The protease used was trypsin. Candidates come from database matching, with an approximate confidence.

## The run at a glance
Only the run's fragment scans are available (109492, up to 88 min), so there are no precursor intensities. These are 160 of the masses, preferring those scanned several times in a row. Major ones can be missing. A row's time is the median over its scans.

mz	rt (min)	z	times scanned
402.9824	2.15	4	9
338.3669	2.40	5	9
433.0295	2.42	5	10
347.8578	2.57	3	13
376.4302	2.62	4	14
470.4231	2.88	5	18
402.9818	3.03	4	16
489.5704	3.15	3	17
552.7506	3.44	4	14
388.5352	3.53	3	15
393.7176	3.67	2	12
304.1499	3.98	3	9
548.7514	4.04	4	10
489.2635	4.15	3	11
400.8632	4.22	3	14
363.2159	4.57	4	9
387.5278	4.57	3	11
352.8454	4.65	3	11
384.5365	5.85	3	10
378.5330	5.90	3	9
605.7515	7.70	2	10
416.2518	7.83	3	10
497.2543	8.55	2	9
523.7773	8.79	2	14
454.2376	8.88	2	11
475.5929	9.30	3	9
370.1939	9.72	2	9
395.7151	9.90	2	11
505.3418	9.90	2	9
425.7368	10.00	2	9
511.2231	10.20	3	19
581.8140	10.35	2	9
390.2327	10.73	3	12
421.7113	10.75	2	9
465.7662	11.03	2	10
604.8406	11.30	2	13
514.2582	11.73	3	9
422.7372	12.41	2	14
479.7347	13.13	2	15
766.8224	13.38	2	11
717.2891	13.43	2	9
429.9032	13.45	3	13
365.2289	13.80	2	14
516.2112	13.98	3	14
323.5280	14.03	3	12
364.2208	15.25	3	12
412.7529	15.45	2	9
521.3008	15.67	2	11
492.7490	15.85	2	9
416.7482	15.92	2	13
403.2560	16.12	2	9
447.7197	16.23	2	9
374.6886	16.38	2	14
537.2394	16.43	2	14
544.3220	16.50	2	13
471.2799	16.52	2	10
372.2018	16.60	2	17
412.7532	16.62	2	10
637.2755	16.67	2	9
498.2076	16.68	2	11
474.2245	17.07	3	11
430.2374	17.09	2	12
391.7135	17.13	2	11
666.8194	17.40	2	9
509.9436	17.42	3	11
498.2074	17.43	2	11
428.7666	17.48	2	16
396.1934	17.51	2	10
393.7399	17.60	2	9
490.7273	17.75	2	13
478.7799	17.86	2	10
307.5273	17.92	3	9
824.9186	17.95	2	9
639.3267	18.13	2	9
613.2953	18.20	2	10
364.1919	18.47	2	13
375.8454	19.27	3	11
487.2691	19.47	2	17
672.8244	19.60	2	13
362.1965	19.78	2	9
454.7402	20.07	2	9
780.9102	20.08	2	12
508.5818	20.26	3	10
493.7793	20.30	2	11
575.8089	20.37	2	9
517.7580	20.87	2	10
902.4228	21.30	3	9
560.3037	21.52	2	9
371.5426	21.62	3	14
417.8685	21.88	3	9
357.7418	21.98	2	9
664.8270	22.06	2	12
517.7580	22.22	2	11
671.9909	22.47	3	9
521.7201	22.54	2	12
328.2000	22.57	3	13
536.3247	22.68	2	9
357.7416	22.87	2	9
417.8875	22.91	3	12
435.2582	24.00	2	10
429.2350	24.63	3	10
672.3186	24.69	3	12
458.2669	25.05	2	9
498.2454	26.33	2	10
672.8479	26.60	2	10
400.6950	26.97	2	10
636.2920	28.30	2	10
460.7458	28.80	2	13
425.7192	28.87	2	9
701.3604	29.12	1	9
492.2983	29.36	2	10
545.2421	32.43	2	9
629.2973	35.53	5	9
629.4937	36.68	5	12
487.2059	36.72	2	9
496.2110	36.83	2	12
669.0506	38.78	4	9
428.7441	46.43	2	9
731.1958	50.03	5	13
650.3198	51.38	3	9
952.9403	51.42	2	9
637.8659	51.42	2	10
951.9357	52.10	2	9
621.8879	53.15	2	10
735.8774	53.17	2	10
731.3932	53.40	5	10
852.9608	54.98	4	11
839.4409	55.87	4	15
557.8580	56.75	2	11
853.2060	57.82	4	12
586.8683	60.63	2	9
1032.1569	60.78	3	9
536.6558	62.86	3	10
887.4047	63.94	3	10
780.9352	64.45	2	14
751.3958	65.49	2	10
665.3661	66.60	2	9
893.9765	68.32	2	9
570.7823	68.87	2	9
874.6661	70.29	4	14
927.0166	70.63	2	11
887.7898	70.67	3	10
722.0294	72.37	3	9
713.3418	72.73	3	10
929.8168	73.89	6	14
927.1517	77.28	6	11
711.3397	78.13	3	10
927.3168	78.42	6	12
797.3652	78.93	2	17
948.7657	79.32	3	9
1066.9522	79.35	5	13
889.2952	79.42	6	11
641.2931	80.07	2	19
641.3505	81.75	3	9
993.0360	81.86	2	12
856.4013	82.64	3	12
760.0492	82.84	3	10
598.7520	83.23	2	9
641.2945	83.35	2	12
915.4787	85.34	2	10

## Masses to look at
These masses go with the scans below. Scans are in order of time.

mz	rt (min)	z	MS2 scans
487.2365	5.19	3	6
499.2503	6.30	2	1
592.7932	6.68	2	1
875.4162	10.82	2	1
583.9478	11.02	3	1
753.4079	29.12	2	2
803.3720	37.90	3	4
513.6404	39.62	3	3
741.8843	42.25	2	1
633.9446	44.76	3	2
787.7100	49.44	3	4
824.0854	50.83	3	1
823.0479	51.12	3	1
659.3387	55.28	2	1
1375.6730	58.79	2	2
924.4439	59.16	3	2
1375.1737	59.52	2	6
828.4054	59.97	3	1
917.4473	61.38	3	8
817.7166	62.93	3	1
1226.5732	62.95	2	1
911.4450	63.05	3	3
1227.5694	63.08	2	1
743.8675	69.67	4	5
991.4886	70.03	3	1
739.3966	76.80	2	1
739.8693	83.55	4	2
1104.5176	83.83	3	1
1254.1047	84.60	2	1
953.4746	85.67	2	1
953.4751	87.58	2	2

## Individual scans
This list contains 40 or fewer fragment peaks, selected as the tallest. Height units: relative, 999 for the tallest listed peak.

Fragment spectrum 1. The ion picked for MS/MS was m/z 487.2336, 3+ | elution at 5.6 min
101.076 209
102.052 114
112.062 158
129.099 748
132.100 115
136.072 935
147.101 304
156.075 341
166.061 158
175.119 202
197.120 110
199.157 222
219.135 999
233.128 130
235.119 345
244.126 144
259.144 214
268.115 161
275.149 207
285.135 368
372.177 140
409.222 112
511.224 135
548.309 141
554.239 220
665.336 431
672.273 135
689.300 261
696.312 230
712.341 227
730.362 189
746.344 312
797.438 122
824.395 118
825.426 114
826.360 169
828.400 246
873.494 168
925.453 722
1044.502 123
Putative peptide: YPHHPYGAQYAR
Reliability: high
Marked peaks: 175.119 y1, 233.128 a2, 409.222 y3, 665.336 y6, 828.400 y7, 925.453 y8

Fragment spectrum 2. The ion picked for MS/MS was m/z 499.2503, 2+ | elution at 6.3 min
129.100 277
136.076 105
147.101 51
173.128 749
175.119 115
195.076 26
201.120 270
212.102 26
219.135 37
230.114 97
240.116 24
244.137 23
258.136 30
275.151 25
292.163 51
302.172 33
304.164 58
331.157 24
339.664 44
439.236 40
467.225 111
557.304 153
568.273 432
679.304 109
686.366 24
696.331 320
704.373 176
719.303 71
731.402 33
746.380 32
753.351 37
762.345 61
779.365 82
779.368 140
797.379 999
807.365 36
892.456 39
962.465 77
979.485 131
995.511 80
Putative peptide: SLTQTYER
Reliability: very high
Marked peaks: 136.076 imm. Y, 173.128 a2, 175.119 y1, 212.102 int(TQ-18), 230.114 int(TQ), 302.172 b3, 304.164 y2, 339.664 y5-18^2, 467.225 y3, 568.273 y4, 679.304 y5-17, 696.331 y5, 779.368 y6-18, 797.379 y6, 892.456 y7-18

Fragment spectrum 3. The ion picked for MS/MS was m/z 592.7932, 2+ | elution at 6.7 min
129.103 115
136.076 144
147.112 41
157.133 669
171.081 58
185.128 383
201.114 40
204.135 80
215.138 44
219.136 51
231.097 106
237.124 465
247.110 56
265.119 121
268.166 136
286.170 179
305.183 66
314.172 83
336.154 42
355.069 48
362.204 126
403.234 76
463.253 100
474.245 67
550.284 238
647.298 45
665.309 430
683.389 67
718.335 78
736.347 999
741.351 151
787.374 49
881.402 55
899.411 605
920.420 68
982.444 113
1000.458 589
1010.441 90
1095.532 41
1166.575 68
Putative peptide: ALTYADSTGTGK
Reliability: very high
Marked peaks: 129.103 y1-18, 136.076 imm. Y, 147.112 y1, 157.133 a2, 185.128 b2, 204.135 y2, 215.138 int(LT), 237.124 int(TY-28), 247.110 int(TY-18), 265.119 int(TY), 268.166 b3-18, 305.183 y3, 336.154 int(TYA), 362.204 y4, 463.253 y5, 550.284 y6, 647.298 y7-18, 665.309 y7, 718.335 y8-18, 736.347 y8, 881.402 y9-18, 899.411 y9, 982.444 y10-18, 1000.458 y10, 1095.532 y11-18

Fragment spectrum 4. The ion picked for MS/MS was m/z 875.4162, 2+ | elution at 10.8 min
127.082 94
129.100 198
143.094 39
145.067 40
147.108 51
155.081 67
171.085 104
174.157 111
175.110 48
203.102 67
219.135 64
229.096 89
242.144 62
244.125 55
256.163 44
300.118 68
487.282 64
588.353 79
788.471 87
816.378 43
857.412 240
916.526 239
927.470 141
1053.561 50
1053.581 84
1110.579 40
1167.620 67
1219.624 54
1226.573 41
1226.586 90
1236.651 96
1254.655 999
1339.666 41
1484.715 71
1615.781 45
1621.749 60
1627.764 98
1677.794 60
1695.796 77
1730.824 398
Putative peptide: NNYCSGGHGASIGSVGLR via the M+1 peak
Reliability: high
Marked peaks: 229.096 b2, 588.353 y6, 788.471 y8, 916.526 y10, 1053.581 y11, 1167.620 y13, 1236.651 y14-18, 1254.655 y14, 1339.666 y15-18

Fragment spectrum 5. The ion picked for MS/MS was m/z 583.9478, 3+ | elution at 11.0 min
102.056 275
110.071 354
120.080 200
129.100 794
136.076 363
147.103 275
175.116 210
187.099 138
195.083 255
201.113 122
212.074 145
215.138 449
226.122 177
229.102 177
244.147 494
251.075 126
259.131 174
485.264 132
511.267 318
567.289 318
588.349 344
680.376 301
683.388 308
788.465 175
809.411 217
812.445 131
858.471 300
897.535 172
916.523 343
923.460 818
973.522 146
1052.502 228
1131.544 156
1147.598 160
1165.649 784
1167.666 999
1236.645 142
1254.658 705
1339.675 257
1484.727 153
Putative peptide: NNYCSGGHGASIGSVGLR via the M+1 peak
Reliability: moderate
Marked peaks: 110.071 imm. H, 136.076 imm. Y, 588.349 y6, 788.465 y8, 916.523 y10, 1236.645 y14-18, 1254.658 y14

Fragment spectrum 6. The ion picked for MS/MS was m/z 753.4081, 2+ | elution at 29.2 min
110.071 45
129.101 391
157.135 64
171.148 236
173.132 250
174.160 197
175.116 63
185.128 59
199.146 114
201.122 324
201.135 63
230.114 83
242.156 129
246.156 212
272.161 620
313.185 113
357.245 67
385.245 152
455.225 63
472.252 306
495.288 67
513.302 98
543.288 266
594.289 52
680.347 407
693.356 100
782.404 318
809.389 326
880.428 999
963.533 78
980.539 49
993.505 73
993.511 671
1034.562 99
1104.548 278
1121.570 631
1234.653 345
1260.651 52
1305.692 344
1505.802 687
Putative peptide: SLALQIAEHAPEAR
Reliability: very high
Marked peaks: 110.071 imm. H, 157.135 int(LA-28), 175.116 y1, 185.128 int(LA), 201.122 b2, 246.156 y2, 272.161 b3, 313.185 int(ALQ), 385.245 b4, 455.225 y4-17, 472.252 y4, 495.288 b5-18, 513.302 b5, 543.288 y5, 680.347 y6, 809.389 y7, 880.428 y8, 963.533 b9, 993.511 y9, 1034.562 b10, 1104.548 y10-17, 1121.570 y10, 1234.653 y11, 1260.651 b12, 1305.692 y12, 1505.802 precursor

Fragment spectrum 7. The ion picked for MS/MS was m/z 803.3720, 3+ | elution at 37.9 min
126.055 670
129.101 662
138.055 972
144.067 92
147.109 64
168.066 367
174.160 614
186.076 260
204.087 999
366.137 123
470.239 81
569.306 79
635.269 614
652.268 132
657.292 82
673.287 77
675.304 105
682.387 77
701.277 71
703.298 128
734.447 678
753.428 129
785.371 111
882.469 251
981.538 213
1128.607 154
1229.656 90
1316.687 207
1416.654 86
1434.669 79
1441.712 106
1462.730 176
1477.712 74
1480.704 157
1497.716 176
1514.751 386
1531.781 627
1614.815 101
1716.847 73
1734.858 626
Putative peptide: TNSTFVEALVDHAK plus an N-glycan near 876 Da; its composition is open
Reliability: high
Marked peaks: 129.101 y1-18, 138.055 HexNAc fragment, 144.067 HexNAc fragment, 168.066 HexNAc-2H2O, 186.076 HexNAc-H2O, 204.087 HexNAc, 366.137 HexHexNAc, 470.239 y4, 569.306 y5, 682.387 y6, 753.428 y7, 882.469 y8, 981.538 y9, 1128.607 y10, 1229.656 y11, 1316.687 y12, 1531.781 Y0, 1734.858 Y1

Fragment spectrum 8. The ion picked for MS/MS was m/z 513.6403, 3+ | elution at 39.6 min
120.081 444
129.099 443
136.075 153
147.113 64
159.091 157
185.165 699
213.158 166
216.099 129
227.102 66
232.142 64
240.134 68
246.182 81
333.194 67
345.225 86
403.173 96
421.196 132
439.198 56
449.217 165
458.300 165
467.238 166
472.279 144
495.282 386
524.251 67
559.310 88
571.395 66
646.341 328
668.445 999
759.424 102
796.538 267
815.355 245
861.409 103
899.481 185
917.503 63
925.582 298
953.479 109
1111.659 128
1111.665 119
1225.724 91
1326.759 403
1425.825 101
Putative peptide: LVTNWEKPIIIGR
Reliability: very high
Marked peaks: 159.091 imm. W, 185.165 a2, 213.158 b2, 216.099 int(TN), 232.142 y2, 345.225 y3, 571.395 y5, 668.445 y6, 796.538 y7, 925.582 y8, 1111.665 y9, 1225.724 y10, 1326.759 y11, 1425.825 y12

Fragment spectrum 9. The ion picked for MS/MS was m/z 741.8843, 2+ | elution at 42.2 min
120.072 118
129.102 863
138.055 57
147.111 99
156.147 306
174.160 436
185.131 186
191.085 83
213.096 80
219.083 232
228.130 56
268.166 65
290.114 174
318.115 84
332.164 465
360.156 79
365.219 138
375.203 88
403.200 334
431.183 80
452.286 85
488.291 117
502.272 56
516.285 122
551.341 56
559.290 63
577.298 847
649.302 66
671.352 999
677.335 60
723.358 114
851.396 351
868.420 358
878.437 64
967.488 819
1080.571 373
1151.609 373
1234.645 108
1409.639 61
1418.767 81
Putative peptide: LAM(ox)ALVQYPDFAK
Reliability: very high
Marked peaks: 129.102 y1-18, 147.111 y1, 185.131 b2, 268.166 b3-64, 332.164 b3, 360.156 int(PDF), 365.219 y3, 375.203 a4, 403.200 b4, 452.286 b5-64, 488.291 a5, 516.285 b5, 559.290 y5-18, 577.298 y5, 851.396 y7-17, 868.420 y7, 967.488 y8, 1080.571 y9, 1151.609 y10, 1234.645 y11-64

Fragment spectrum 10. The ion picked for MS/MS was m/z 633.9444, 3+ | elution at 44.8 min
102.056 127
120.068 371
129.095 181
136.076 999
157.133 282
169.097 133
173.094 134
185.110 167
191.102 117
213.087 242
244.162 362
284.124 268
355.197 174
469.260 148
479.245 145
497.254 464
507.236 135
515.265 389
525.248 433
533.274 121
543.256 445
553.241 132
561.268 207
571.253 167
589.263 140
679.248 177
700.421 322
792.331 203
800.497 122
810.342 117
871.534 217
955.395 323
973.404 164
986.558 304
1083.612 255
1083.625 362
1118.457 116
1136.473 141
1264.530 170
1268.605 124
Putative peptide: EEDWHLYYQYNPAAT
Reliability: high
Marked peaks: 102.056 a1, 136.076 imm. Y, 173.094 y2-18, 191.102 y2, 679.248 b5-18, 792.331 b6-18, 810.342 b6, 955.395 b7-18, 973.404 b7, 1118.457 b8-18, 1136.473 b8, 1264.530 b9

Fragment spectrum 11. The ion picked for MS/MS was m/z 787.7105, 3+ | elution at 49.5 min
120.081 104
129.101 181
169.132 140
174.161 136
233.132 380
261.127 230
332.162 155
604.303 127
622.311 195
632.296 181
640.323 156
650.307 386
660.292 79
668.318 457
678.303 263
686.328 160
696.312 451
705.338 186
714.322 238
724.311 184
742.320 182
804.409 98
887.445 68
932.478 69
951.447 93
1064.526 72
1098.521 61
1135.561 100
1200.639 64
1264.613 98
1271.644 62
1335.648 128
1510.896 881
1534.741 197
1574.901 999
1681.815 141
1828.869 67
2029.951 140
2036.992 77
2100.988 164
Putative peptide: M(ox)LASNFFAQAEALM(ox)VGKDEEK
Reliability: very high
Marked peaks: 120.081 imm. F, 129.101 y1-18, 233.132 a2, 261.127 b2, 332.162 b3, 668.318 y12^2, 705.338 y6, 804.409 y7, 887.445 y8-64, 951.447 y8, 1064.526 y9, 1098.521 y20-18^2, 1135.561 y10, 1264.613 y11, 1271.644 y12-64, 1335.648 y12, 1534.741 y14, 1681.815 y15, 1828.869 y16, 2029.951 y18, 2036.992 y19-64, 2100.988 y19

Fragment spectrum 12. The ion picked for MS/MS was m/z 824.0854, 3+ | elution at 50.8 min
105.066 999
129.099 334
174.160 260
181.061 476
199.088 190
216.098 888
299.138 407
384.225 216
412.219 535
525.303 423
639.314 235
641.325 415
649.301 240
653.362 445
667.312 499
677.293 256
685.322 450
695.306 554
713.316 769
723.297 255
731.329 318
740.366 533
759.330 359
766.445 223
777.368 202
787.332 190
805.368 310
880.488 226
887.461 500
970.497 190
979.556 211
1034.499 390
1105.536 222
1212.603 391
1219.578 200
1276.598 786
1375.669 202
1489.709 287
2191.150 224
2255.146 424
Putative peptide: SQPSNLLQLNVGNAM(ox)FVDEHLK
Reliability: high
Marked peaks: 216.098 b2, 384.225 int(LNVG), 412.219 int(PSNL), 525.303 int(PSNLL), 641.325 y5, 653.362 int(PSNLLQ), 887.461 y7, 970.497 y17-17^2, 1034.499 y8, 1105.536 y9, 1212.603 y11-64, 1219.578 y10, 1276.598 y11, 1375.669 y12, 1489.709 y13, 2191.150 y20-64, 2255.146 y20

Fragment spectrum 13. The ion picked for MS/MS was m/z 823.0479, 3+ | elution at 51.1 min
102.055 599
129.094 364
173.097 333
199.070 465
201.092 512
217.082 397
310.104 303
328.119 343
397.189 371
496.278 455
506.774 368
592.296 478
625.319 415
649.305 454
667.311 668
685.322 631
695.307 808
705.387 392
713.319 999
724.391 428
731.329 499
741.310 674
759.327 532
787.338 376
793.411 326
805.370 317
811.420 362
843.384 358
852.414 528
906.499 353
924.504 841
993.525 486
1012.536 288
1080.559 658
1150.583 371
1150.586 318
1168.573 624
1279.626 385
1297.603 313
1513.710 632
Putative peptide: AEVSDVGNAVLDGADCVM(ox)LSGETAK
Reliability: low
Marked peaks: 102.055 imm. E, 592.296 y6, 705.387 y7, 843.384 b9, 852.414 y8

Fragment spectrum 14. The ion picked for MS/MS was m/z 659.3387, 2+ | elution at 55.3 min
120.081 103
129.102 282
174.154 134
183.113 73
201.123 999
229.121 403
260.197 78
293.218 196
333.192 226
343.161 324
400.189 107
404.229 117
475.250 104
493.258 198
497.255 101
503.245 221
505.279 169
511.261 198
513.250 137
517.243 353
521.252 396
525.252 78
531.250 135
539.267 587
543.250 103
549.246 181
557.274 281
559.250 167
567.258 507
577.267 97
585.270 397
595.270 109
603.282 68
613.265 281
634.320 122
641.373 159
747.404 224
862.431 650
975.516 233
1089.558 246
Putative peptide: DLNIDLETAWK
Reliability: very high
Marked peaks: 129.102 y1-18, 201.123 a2, 229.121 b2, 333.192 y2, 343.161 b3, 404.229 y3, 505.279 y4, 634.320 y5, 747.404 y6, 862.431 y7, 975.516 y8, 1089.558 y9

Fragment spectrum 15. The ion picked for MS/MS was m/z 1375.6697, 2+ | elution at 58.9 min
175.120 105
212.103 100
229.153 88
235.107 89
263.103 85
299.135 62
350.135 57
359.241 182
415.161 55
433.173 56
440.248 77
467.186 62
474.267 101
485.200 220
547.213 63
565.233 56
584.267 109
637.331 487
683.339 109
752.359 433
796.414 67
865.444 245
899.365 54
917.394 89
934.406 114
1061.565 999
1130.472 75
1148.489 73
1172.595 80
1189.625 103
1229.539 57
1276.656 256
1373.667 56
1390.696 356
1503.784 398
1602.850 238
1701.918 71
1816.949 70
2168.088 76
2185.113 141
Putative peptide: DFSTNPNSADVVLNSQPVLN(deam)YDALR
Reliability: very high
Marked peaks: 175.120 y1, 212.103 int(NP), 235.107 a2, 263.103 b2, 299.135 int(PNS), 350.135 b3, 359.241 y3, 433.173 b4-18, 474.267 y4, 485.200 int(PNSAD), 547.213 b5-18, 584.267 int(PNSADV), 637.331 y5, 752.359 y6, 865.444 y7, 1061.565 y9, 1130.472 b11-18, 1148.489 b11, 1172.595 y10-17, 1189.625 y10, 1229.539 b12-18, 1276.656 y11, 1373.667 y12-17, 1390.696 y12, 1503.784 y13, 1602.850 y14, 1701.918 y15, 1816.949 y16, 2168.088 y20-18

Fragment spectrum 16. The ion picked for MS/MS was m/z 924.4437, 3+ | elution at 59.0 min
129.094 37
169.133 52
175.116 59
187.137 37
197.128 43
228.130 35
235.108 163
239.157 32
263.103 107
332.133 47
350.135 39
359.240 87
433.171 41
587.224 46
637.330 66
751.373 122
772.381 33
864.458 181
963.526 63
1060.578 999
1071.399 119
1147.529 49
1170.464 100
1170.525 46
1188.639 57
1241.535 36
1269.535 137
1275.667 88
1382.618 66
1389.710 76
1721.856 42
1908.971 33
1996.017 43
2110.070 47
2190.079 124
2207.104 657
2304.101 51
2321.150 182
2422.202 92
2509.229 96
Against scan 15, this peptide measures about 20.98 Da heavier. The peaks in common include scan 15's b2, b3, y1, y3 and y5.
Putative peptide: DFSTNPNSADVVLNSQPVLNYDALR + a sodium ion in place of a proton (+21.982 Da) (site open)
Reliability: high
Marked peaks: 169.133 int(PV-28), 175.116 y1, 197.128 int(PV), 235.108 a2, 263.103 b2, 350.135 b3, 359.240 y3, 433.171 b4-18, 637.330 y5, 751.373 y6, 864.458 y7, 963.526 y8, 1060.578 y9, 1071.399 b10, 1170.464 b11, 1188.639 y10, 1241.535 a12, 1269.535 b12, 1275.667 y11, 1382.618 b13, 1389.710 y12, 1908.971 y17, 1996.017 y18, 2110.070 y19, 2190.079 y20-17, 2207.104 y20, 2321.150 y21, 2422.202 y22, 2509.229 y23

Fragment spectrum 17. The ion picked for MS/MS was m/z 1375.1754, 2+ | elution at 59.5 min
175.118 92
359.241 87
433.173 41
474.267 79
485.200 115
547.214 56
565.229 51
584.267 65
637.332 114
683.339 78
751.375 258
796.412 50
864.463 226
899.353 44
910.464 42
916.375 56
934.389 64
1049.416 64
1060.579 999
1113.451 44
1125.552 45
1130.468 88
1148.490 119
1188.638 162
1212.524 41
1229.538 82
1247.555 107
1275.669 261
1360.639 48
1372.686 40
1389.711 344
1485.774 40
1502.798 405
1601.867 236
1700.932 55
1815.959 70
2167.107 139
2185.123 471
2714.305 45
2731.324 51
Against scan 15, this peptide measures about 0.99 Da lighter. Recurring here: that scan's b11, y1, y3, y4 and y5. Moved by the same mass: scan 15's y6 to 751.375, y7 to 864.463, y9 to 1060.579, y10 to 1188.638, y11 to 1275.669.
Putative peptide: DFSTNPNSADVVLNSQPVLNYDALR
Reliability: very high
Marked peaks: 175.118 y1, 359.241 y3, 433.173 b4-18, 474.267 y4, 485.200 int(PNSAD), 547.214 b5-18, 565.229 b5, 584.267 int(PNSADV), 637.332 y5, 751.375 y6, 864.463 y7, 916.375 b9-18, 934.389 b9, 1049.416 b10, 1060.579 y9, 1130.468 b11-18, 1148.490 b11, 1188.638 y10, 1229.538 b12-18, 1247.555 b12, 1275.669 y11, 1360.639 b13, 1372.686 y12-17, 1389.711 y12, 1485.774 y13-17, 1502.798 y13, 1601.867 y14, 1700.932 y15, 1815.959 y16, 2167.107 y20-18, 2185.123 y20

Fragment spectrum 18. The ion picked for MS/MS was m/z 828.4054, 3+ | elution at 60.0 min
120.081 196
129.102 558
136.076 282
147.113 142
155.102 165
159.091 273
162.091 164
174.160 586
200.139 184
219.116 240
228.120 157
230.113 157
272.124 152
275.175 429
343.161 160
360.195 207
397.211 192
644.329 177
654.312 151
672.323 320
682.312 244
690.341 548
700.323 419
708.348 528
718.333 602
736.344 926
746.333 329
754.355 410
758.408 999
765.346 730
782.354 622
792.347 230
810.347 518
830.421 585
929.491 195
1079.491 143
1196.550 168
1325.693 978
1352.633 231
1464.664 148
Putative peptide: STTFQWYGWPGLEVPDEDKVK via the M+1 peak
Reliability: low
Marked peaks: 120.081 imm. F, 129.102 y1-18, 136.076 imm. Y, 147.113 y1, 159.091 imm. W, 272.124 b3-18, 830.421 y7, 929.491 y8, 1325.693 y12

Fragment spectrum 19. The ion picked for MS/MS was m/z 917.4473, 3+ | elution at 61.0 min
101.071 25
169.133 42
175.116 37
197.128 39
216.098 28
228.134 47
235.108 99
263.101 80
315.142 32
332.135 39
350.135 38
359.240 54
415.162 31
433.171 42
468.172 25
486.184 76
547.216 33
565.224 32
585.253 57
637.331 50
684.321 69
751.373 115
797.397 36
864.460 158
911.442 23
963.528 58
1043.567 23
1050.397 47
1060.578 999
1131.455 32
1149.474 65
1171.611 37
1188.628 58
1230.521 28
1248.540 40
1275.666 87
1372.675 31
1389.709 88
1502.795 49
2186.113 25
The same neutral mass as scan 15, at another charge, but 2 min later. A modification may sit on another residue here, which would move the fragments between the two sites. Recurring here: that scan's b2, b3, y1, y3 and y5.
Putative peptide: DFSTNPN(deam)SADVVLNSQPVLNYDALR
Reliability: high
Marked peaks: 101.071 imm. Q, 169.133 int(PV-28), 175.116 y1, 197.128 int(PV), 216.098 int(TN), 228.134 int(LN), 235.108 a2, 263.101 b2, 350.135 b3, 359.240 y3, 433.171 b4-18, 486.184 int(PN(deam)SAD), 547.216 b5-18, 565.224 b5, 585.253 int(PN(deam)SADV), 637.331 y5, 751.373 y6, 864.460 y7, 911.442 precursor-18^3, 963.528 y8, 1050.397 b10, 1060.578 y9, 1131.455 b11-18, 1149.474 b11, 1171.611 y10-17, 1188.628 y10, 1230.521 b12-18, 1248.540 b12, 1275.666 y11, 1372.675 y12-17, 1389.709 y12, 1502.795 y13, 2186.113 y20

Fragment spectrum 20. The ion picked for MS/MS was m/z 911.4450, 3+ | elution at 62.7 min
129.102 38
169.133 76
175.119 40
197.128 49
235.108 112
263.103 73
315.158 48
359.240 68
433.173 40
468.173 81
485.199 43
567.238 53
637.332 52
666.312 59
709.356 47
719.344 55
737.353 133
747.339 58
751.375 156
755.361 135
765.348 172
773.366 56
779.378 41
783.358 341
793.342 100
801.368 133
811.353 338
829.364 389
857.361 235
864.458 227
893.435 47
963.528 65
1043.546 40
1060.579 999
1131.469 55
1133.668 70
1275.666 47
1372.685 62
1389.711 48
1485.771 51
Putative peptide: DFSTN(-nh3)PNSADVVLNSQPVLNYDALR
Reliability: very low
Other contenders: DFSTNPN(-nh3)SADVVLNSQPVLNYDALR [very low]
Marked peaks for the leading candidate: 169.133 int(PV-28), 175.119 y1, 197.128 int(PV), 235.108 a2, 263.103 b2, 359.240 y3, 433.173 b4-18, 485.199 int(PNSAD), 637.332 y5, 751.375 y6, 864.458 y7, 963.528 y8, 1043.546 y9-17, 1060.579 y9, 1131.469 b11, 1275.666 y11, 1372.685 y12-17, 1389.711 y12, 1485.771 y13-17

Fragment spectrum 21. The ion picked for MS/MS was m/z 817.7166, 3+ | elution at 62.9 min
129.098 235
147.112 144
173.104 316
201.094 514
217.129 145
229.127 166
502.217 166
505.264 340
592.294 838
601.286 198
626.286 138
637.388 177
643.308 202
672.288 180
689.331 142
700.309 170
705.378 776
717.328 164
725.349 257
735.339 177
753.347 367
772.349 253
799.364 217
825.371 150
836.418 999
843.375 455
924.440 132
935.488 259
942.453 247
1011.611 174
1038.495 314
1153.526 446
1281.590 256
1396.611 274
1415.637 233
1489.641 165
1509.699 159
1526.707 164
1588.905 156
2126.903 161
Putative peptide: AEVSDVGNAVLDGADCVMLSGETAK
Reliability: very high
Marked peaks: 147.112 y1, 502.217 b5, 505.264 y5, 592.294 y6, 601.286 b6, 705.378 y7, 772.349 b8, 825.371 b9-18, 836.418 y8, 843.375 b9, 924.440 b10-18, 935.488 y9, 942.453 b10, 1038.495 y10, 1153.526 y11, 1281.590 y13, 1396.611 y14, 1509.699 y15

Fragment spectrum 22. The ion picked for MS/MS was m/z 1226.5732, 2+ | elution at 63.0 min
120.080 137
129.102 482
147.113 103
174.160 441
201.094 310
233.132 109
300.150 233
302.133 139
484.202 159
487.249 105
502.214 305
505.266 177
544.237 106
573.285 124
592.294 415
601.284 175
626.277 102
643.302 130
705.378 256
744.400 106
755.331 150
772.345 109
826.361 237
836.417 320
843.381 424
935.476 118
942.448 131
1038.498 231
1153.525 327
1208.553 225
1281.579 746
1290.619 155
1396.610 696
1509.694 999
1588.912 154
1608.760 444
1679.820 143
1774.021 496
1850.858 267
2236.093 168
Putative peptide: AEVSDVGNAVLDGADCVMLSGETAK via the M+1 peak
Reliability: very high
Marked peaks: 129.102 y1-18, 147.113 y1, 302.133 int(VSD), 484.202 b5-18, 487.249 y5-18, 502.214 b5, 505.266 y5, 573.285 a6, 592.294 y6, 601.284 b6, 705.378 y7, 772.345 b8, 826.361 b9-17, 836.417 y8, 843.381 b9, 935.476 y9, 942.448 b10, 1038.498 y10, 1153.525 y11, 1281.579 y13, 1396.610 y14, 1509.694 y15, 1608.760 y16, 1850.858 y19

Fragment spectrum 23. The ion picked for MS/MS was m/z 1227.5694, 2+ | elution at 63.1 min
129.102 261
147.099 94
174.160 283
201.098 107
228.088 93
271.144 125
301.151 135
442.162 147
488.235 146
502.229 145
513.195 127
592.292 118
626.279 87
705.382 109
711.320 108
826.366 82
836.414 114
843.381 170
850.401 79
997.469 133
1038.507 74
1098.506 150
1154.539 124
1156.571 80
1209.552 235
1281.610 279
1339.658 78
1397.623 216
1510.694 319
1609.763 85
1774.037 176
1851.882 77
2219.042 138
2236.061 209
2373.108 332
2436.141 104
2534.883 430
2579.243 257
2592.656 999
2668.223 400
Putative peptide: AEVSDVGNAVLDGADCVMLSGETAK via the M+3 peak
Reliability: low
Other contenders: AEVSDVGN(deam)AVLDGADCVMLSGETAK via the M+2 peak [very low]
Marked peaks for the leading candidate: 129.102 y1-18, 488.235 y5-17, 592.292 y6, 705.382 y7, 826.366 b9-17, 836.414 y8, 843.381 b9

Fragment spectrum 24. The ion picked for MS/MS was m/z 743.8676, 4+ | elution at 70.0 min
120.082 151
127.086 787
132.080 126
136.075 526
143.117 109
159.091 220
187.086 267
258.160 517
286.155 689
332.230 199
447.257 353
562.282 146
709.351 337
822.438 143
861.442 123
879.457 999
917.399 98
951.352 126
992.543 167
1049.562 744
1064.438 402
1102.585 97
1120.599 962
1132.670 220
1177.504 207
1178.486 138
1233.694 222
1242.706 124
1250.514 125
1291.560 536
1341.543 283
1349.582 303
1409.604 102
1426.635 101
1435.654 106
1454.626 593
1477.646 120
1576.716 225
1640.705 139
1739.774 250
Putative peptide: VWLSFTHDTDM(ox)INYLAGIGLFDN(deam)GKK
Reliability: high
Marked peaks: 120.082 imm. F, 136.075 imm. Y, 159.091 imm. W, 258.160 a2, 286.155 b2, 332.230 y3, 447.257 y4, 562.282 y5, 709.351 y6, 822.438 y7, 861.442 y8-18, 879.457 y8, 992.543 y9, 1049.562 y10, 1102.585 y11-18, 1120.599 y11, 1233.694 y12, 1349.582 b11, 1576.716 b13, 1739.774 b14

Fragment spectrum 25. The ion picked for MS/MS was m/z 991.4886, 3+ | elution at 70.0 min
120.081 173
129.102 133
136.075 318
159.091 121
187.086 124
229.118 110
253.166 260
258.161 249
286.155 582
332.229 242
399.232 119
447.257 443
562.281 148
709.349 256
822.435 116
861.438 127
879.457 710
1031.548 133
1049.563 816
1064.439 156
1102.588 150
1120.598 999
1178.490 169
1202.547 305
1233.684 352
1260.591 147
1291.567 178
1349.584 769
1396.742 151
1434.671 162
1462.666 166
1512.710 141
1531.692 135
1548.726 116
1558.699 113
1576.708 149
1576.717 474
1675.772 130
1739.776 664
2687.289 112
The same neutral mass as scan 24, in a different charge state and at about the same time. Recurring here: scan 24's y4, y5, y6, y7, y8, y10, y11 and y12.
Putative peptide: VWLSFTHDTDM(ox)INYLAGIGLFDN(deam)GKK
Reliability: moderate
Marked peaks: 120.081 imm. F, 129.102 y1-18, 136.075 imm. Y, 159.091 imm. W, 258.161 a2, 286.155 b2, 332.229 y3, 447.257 y4, 562.281 y5, 709.349 y6, 822.435 y7, 861.438 y8-18, 879.457 y8, 1031.548 y10-18, 1049.563 y10, 1102.588 y11-18, 1120.598 y11, 1202.547 b10, 1233.684 y12, 1349.584 b11, 1396.742 y13, 1434.671 a12, 1462.666 b12, 1512.710 b13-64, 1558.699 b13-18, 1576.708 b13, 1675.772 b14-64, 1739.776 b14, 2687.289 y24

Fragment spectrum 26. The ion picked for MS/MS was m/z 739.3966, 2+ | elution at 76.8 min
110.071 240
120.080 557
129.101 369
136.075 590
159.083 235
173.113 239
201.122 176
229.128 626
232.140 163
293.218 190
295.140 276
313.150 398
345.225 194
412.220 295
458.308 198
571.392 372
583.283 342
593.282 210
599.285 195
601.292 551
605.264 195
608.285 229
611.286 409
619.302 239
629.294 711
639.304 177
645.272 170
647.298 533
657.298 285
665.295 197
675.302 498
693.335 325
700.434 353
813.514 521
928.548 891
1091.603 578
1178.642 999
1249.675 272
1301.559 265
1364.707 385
Putative peptide: LDASYDLELLLGR
Reliability: very high
Marked peaks: 136.075 imm. Y, 201.122 a2, 232.140 y2, 345.225 y3, 458.308 y4, 571.392 y5, 700.434 y6, 813.514 y7, 928.548 y8, 1091.603 y9, 1178.642 y10, 1249.675 y11, 1364.707 y12

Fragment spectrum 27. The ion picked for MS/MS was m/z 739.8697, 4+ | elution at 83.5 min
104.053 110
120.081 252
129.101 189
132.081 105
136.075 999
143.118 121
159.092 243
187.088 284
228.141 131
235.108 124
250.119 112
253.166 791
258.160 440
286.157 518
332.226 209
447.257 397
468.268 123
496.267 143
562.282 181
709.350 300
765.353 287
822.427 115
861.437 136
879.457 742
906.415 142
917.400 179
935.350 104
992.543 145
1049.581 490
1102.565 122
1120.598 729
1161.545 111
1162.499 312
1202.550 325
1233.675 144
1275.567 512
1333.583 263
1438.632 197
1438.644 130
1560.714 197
Compared with scan 24, this peptide measures about 15.99 Da lighter. Recurring here: scan 24's y4, y5, y6, y7, y8, y9, y11 and y12. Shifted by that mass: scan 24's b11 to 1333.583, b13 to 1560.714.
Putative peptide: VWLSFTHDTDMINYLAGIGLFDN(deam)GKK
Reliability: high
Marked peaks: 104.053 imm. M, 120.081 imm. F, 129.101 y1-18, 136.075 imm. Y, 159.092 imm. W, 235.108 int(SF), 258.160 a2, 286.157 b2, 332.226 y3, 447.257 y4, 468.268 b4-18, 562.282 y5, 709.350 y6, 822.427 y7, 861.437 y8-18, 879.457 y8, 992.543 y9, 1120.598 y11, 1202.550 b10, 1233.675 y12, 1333.583 b11, 1560.714 b13

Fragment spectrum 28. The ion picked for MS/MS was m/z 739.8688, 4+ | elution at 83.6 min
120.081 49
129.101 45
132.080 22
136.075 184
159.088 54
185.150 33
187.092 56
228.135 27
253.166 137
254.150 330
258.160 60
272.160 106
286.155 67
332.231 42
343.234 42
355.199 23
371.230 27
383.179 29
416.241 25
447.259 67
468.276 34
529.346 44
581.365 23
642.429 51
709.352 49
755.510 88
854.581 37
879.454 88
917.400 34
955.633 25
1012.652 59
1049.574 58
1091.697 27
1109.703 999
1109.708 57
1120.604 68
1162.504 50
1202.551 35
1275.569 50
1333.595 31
Same precursor as scan 27 and at about the same time. Shared peaks include scan 27's b2, b10, b11, y3, y4, y6, y8 and y11.
Putative peptide: VWLSFTHDTDMINYLAGIGLFDN(deam)GKK
Reliability: high
Marked peaks: 120.081 imm. F, 129.101 y1-18, 136.075 imm. Y, 228.135 int(GIG), 258.160 a2, 286.155 b2, 332.231 y3, 447.259 y4, 709.352 y6, 879.454 y8, 1049.574 y10, 1120.604 y11, 1202.551 b10, 1333.595 b11

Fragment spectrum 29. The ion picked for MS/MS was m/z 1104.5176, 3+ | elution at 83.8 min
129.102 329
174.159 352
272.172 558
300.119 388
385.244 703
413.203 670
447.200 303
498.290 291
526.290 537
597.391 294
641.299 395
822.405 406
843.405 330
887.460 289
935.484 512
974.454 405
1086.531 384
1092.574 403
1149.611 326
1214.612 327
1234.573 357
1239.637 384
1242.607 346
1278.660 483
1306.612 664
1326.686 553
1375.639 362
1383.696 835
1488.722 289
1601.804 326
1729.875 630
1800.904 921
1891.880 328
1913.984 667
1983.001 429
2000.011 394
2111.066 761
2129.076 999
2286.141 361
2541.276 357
Putative peptide: LPSDITTDMLM(ox)AINCEYGSFDNEHLVLPR via the M+1 peak
Reliability: moderate
Other contenders: LPSDITTDMLM(ox)AIN(deam)CEYGSFDNEHLVLPR [very low]; LPSDITTDM(ox)LMAINCEYGSFDNEHLVLPR via the M+1 peak [very low]
Marked peaks for the leading candidate: 272.172 y2, 300.119 int(PSD), 413.203 b4, 498.290 a5, 526.290 b5, 843.405 b8, 974.454 b9, 1092.574 y9, 1234.573 b11, 1239.637 y10, 1326.686 y11, 1383.696 y12

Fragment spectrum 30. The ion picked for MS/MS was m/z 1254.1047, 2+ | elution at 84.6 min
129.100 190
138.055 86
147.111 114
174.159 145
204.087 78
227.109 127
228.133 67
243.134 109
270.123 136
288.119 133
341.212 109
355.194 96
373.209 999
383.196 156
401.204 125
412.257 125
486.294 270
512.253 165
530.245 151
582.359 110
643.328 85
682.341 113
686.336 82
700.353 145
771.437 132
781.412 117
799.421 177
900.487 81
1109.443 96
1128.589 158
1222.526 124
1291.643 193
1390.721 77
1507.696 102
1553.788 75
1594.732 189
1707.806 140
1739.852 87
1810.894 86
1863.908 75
Putative peptide: ESALELGVLSSEEFDEWVIPEK via the M+1 peak
Reliability: high
Marked peaks: 147.111 y1, 243.134 int(LE), 288.119 b3, 355.194 y3-18, 373.209 y3, 383.196 b4-18, 401.204 b4, 486.294 y4, 530.245 b5, 643.328 b6, 682.341 b7-18, 700.353 b7, 771.437 y6, 781.412 b8-18, 799.421 b8, 900.487 y7, 1507.696 y12, 1594.732 y13, 1707.806 y14, 1863.908 y16

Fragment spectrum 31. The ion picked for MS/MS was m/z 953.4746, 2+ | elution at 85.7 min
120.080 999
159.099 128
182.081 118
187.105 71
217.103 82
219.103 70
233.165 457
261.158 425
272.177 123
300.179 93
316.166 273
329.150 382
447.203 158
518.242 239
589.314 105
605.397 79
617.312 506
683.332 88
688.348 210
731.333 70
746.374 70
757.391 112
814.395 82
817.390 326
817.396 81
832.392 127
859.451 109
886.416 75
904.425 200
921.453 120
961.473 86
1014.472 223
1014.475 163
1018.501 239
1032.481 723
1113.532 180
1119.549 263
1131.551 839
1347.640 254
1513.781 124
Putative peptide: W(ox)IMAVAESQVFSVLFY
Reliability: moderate
Other contenders: WIM(ox)AVAESQVFSVLFY [very low]
Marked peaks for the leading candidate: 120.080 imm. F, 182.081 y1, 233.165 int(LF-28), 261.158 int(LF), 316.166 b2, 329.150 y2, 447.203 b3, 518.242 b4, 589.314 a5, 617.312 b5, 688.348 b6, 757.391 y6-18, 817.390 b7, 886.416 b8-18, 904.425 b8, 1014.472 b9-18, 1032.481 b9, 1113.532 b10-18, 1131.551 b10, 1347.640 b12-18

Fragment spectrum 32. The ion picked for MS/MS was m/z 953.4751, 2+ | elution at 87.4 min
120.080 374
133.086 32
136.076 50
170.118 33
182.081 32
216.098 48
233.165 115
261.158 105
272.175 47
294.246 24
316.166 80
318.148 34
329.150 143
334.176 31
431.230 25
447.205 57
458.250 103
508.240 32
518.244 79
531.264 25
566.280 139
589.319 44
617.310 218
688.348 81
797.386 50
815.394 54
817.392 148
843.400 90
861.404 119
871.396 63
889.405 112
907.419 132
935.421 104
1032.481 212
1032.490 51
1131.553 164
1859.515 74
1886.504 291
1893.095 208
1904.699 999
Putative peptide: W(ox)IMAVAESQVFSVLFY
Reliability: moderate
Other contenders: WIM(ox)AVAESQVFSVLFY [very low]
Marked peaks for the leading candidate: 120.080 imm. F, 136.076 imm. Y, 182.081 y1, 316.166 b2, 329.150 y2, 334.176 int(VFS), 447.205 b3, 518.244 b4, 589.319 a5, 617.310 b5, 688.348 b6, 817.392 b7, 1032.481 b9, 1131.553 b10

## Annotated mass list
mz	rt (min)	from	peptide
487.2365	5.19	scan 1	YPHHPYGAQYAR
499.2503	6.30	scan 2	SLTQTYER
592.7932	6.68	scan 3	ALTYADSTGTGK
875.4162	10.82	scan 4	NNYCSGGHGASIGSVGLR via the M+1 peak
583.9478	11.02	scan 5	NNYCSGGHGASIGSVGLR via the M+1 peak (uncertain)
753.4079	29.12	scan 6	SLALQIAEHAPEAR
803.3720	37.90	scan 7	TNSTFVEALVDHAK, glycosylated (about 876 Da of glycan, composition uncertain)
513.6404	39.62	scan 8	LVTNWEKPIIIGR
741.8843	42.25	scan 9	LAM(ox)ALVQYPDFAK
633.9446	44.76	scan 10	EEDWHLYYQYNPAAT
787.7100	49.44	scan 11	M(ox)LASNFFAQAEALM(ox)VGKDEEK
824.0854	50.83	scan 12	SQPSNLLQLNVGNAM(ox)FVDEHLK
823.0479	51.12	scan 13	AEVSDVGNAVLDGADCVM(ox)LSGETAK (uncertain)
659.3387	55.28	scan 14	DLNIDLETAWK
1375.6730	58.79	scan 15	DFSTNPNSADVVLNSQPVLN(deam)YDALR
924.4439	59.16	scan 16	DFSTNPNSADVVLNSQPVLNYDALR + a sodium ion in place of a proton (+21.982 Da) (site open)
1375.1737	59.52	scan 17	DFSTNPNSADVVLNSQPVLNYDALR
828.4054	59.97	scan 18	STTFQWYGWPGLEVPDEDKVK via the M+1 peak (uncertain)
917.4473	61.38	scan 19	DFSTNPN(deam)SADVVLNSQPVLNYDALR
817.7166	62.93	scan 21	AEVSDVGNAVLDGADCVMLSGETAK
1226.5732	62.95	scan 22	AEVSDVGNAVLDGADCVMLSGETAK via the M+1 peak
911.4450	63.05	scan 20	DFSTN(-nh3)PNSADVVLNSQPVLNYDALR (only a guess)
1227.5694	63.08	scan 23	AEVSDVGNAVLDGADCVMLSGETAK via the M+3 peak (uncertain)
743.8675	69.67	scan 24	VWLSFTHDTDM(ox)INYLAGIGLFDN(deam)GKK
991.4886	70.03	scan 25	VWLSFTHDTDM(ox)INYLAGIGLFDN(deam)GKK (uncertain)
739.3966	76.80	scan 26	LDASYDLELLLGR
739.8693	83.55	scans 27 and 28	VWLSFTHDTDMINYLAGIGLFDN(deam)GKK
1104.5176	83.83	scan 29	LPSDITTDMLM(ox)AINCEYGSFDNEHLVLPR via the M+1 peak (modification uncertain)
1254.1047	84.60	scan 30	ESALELGVLSSEEFDEWVIPEK via the M+1 peak
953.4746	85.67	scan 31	W(ox)IMAVAESQVFSVLFY (site uncertain)
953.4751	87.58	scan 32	W(ox)IMAVAESQVFSVLFY (site uncertain)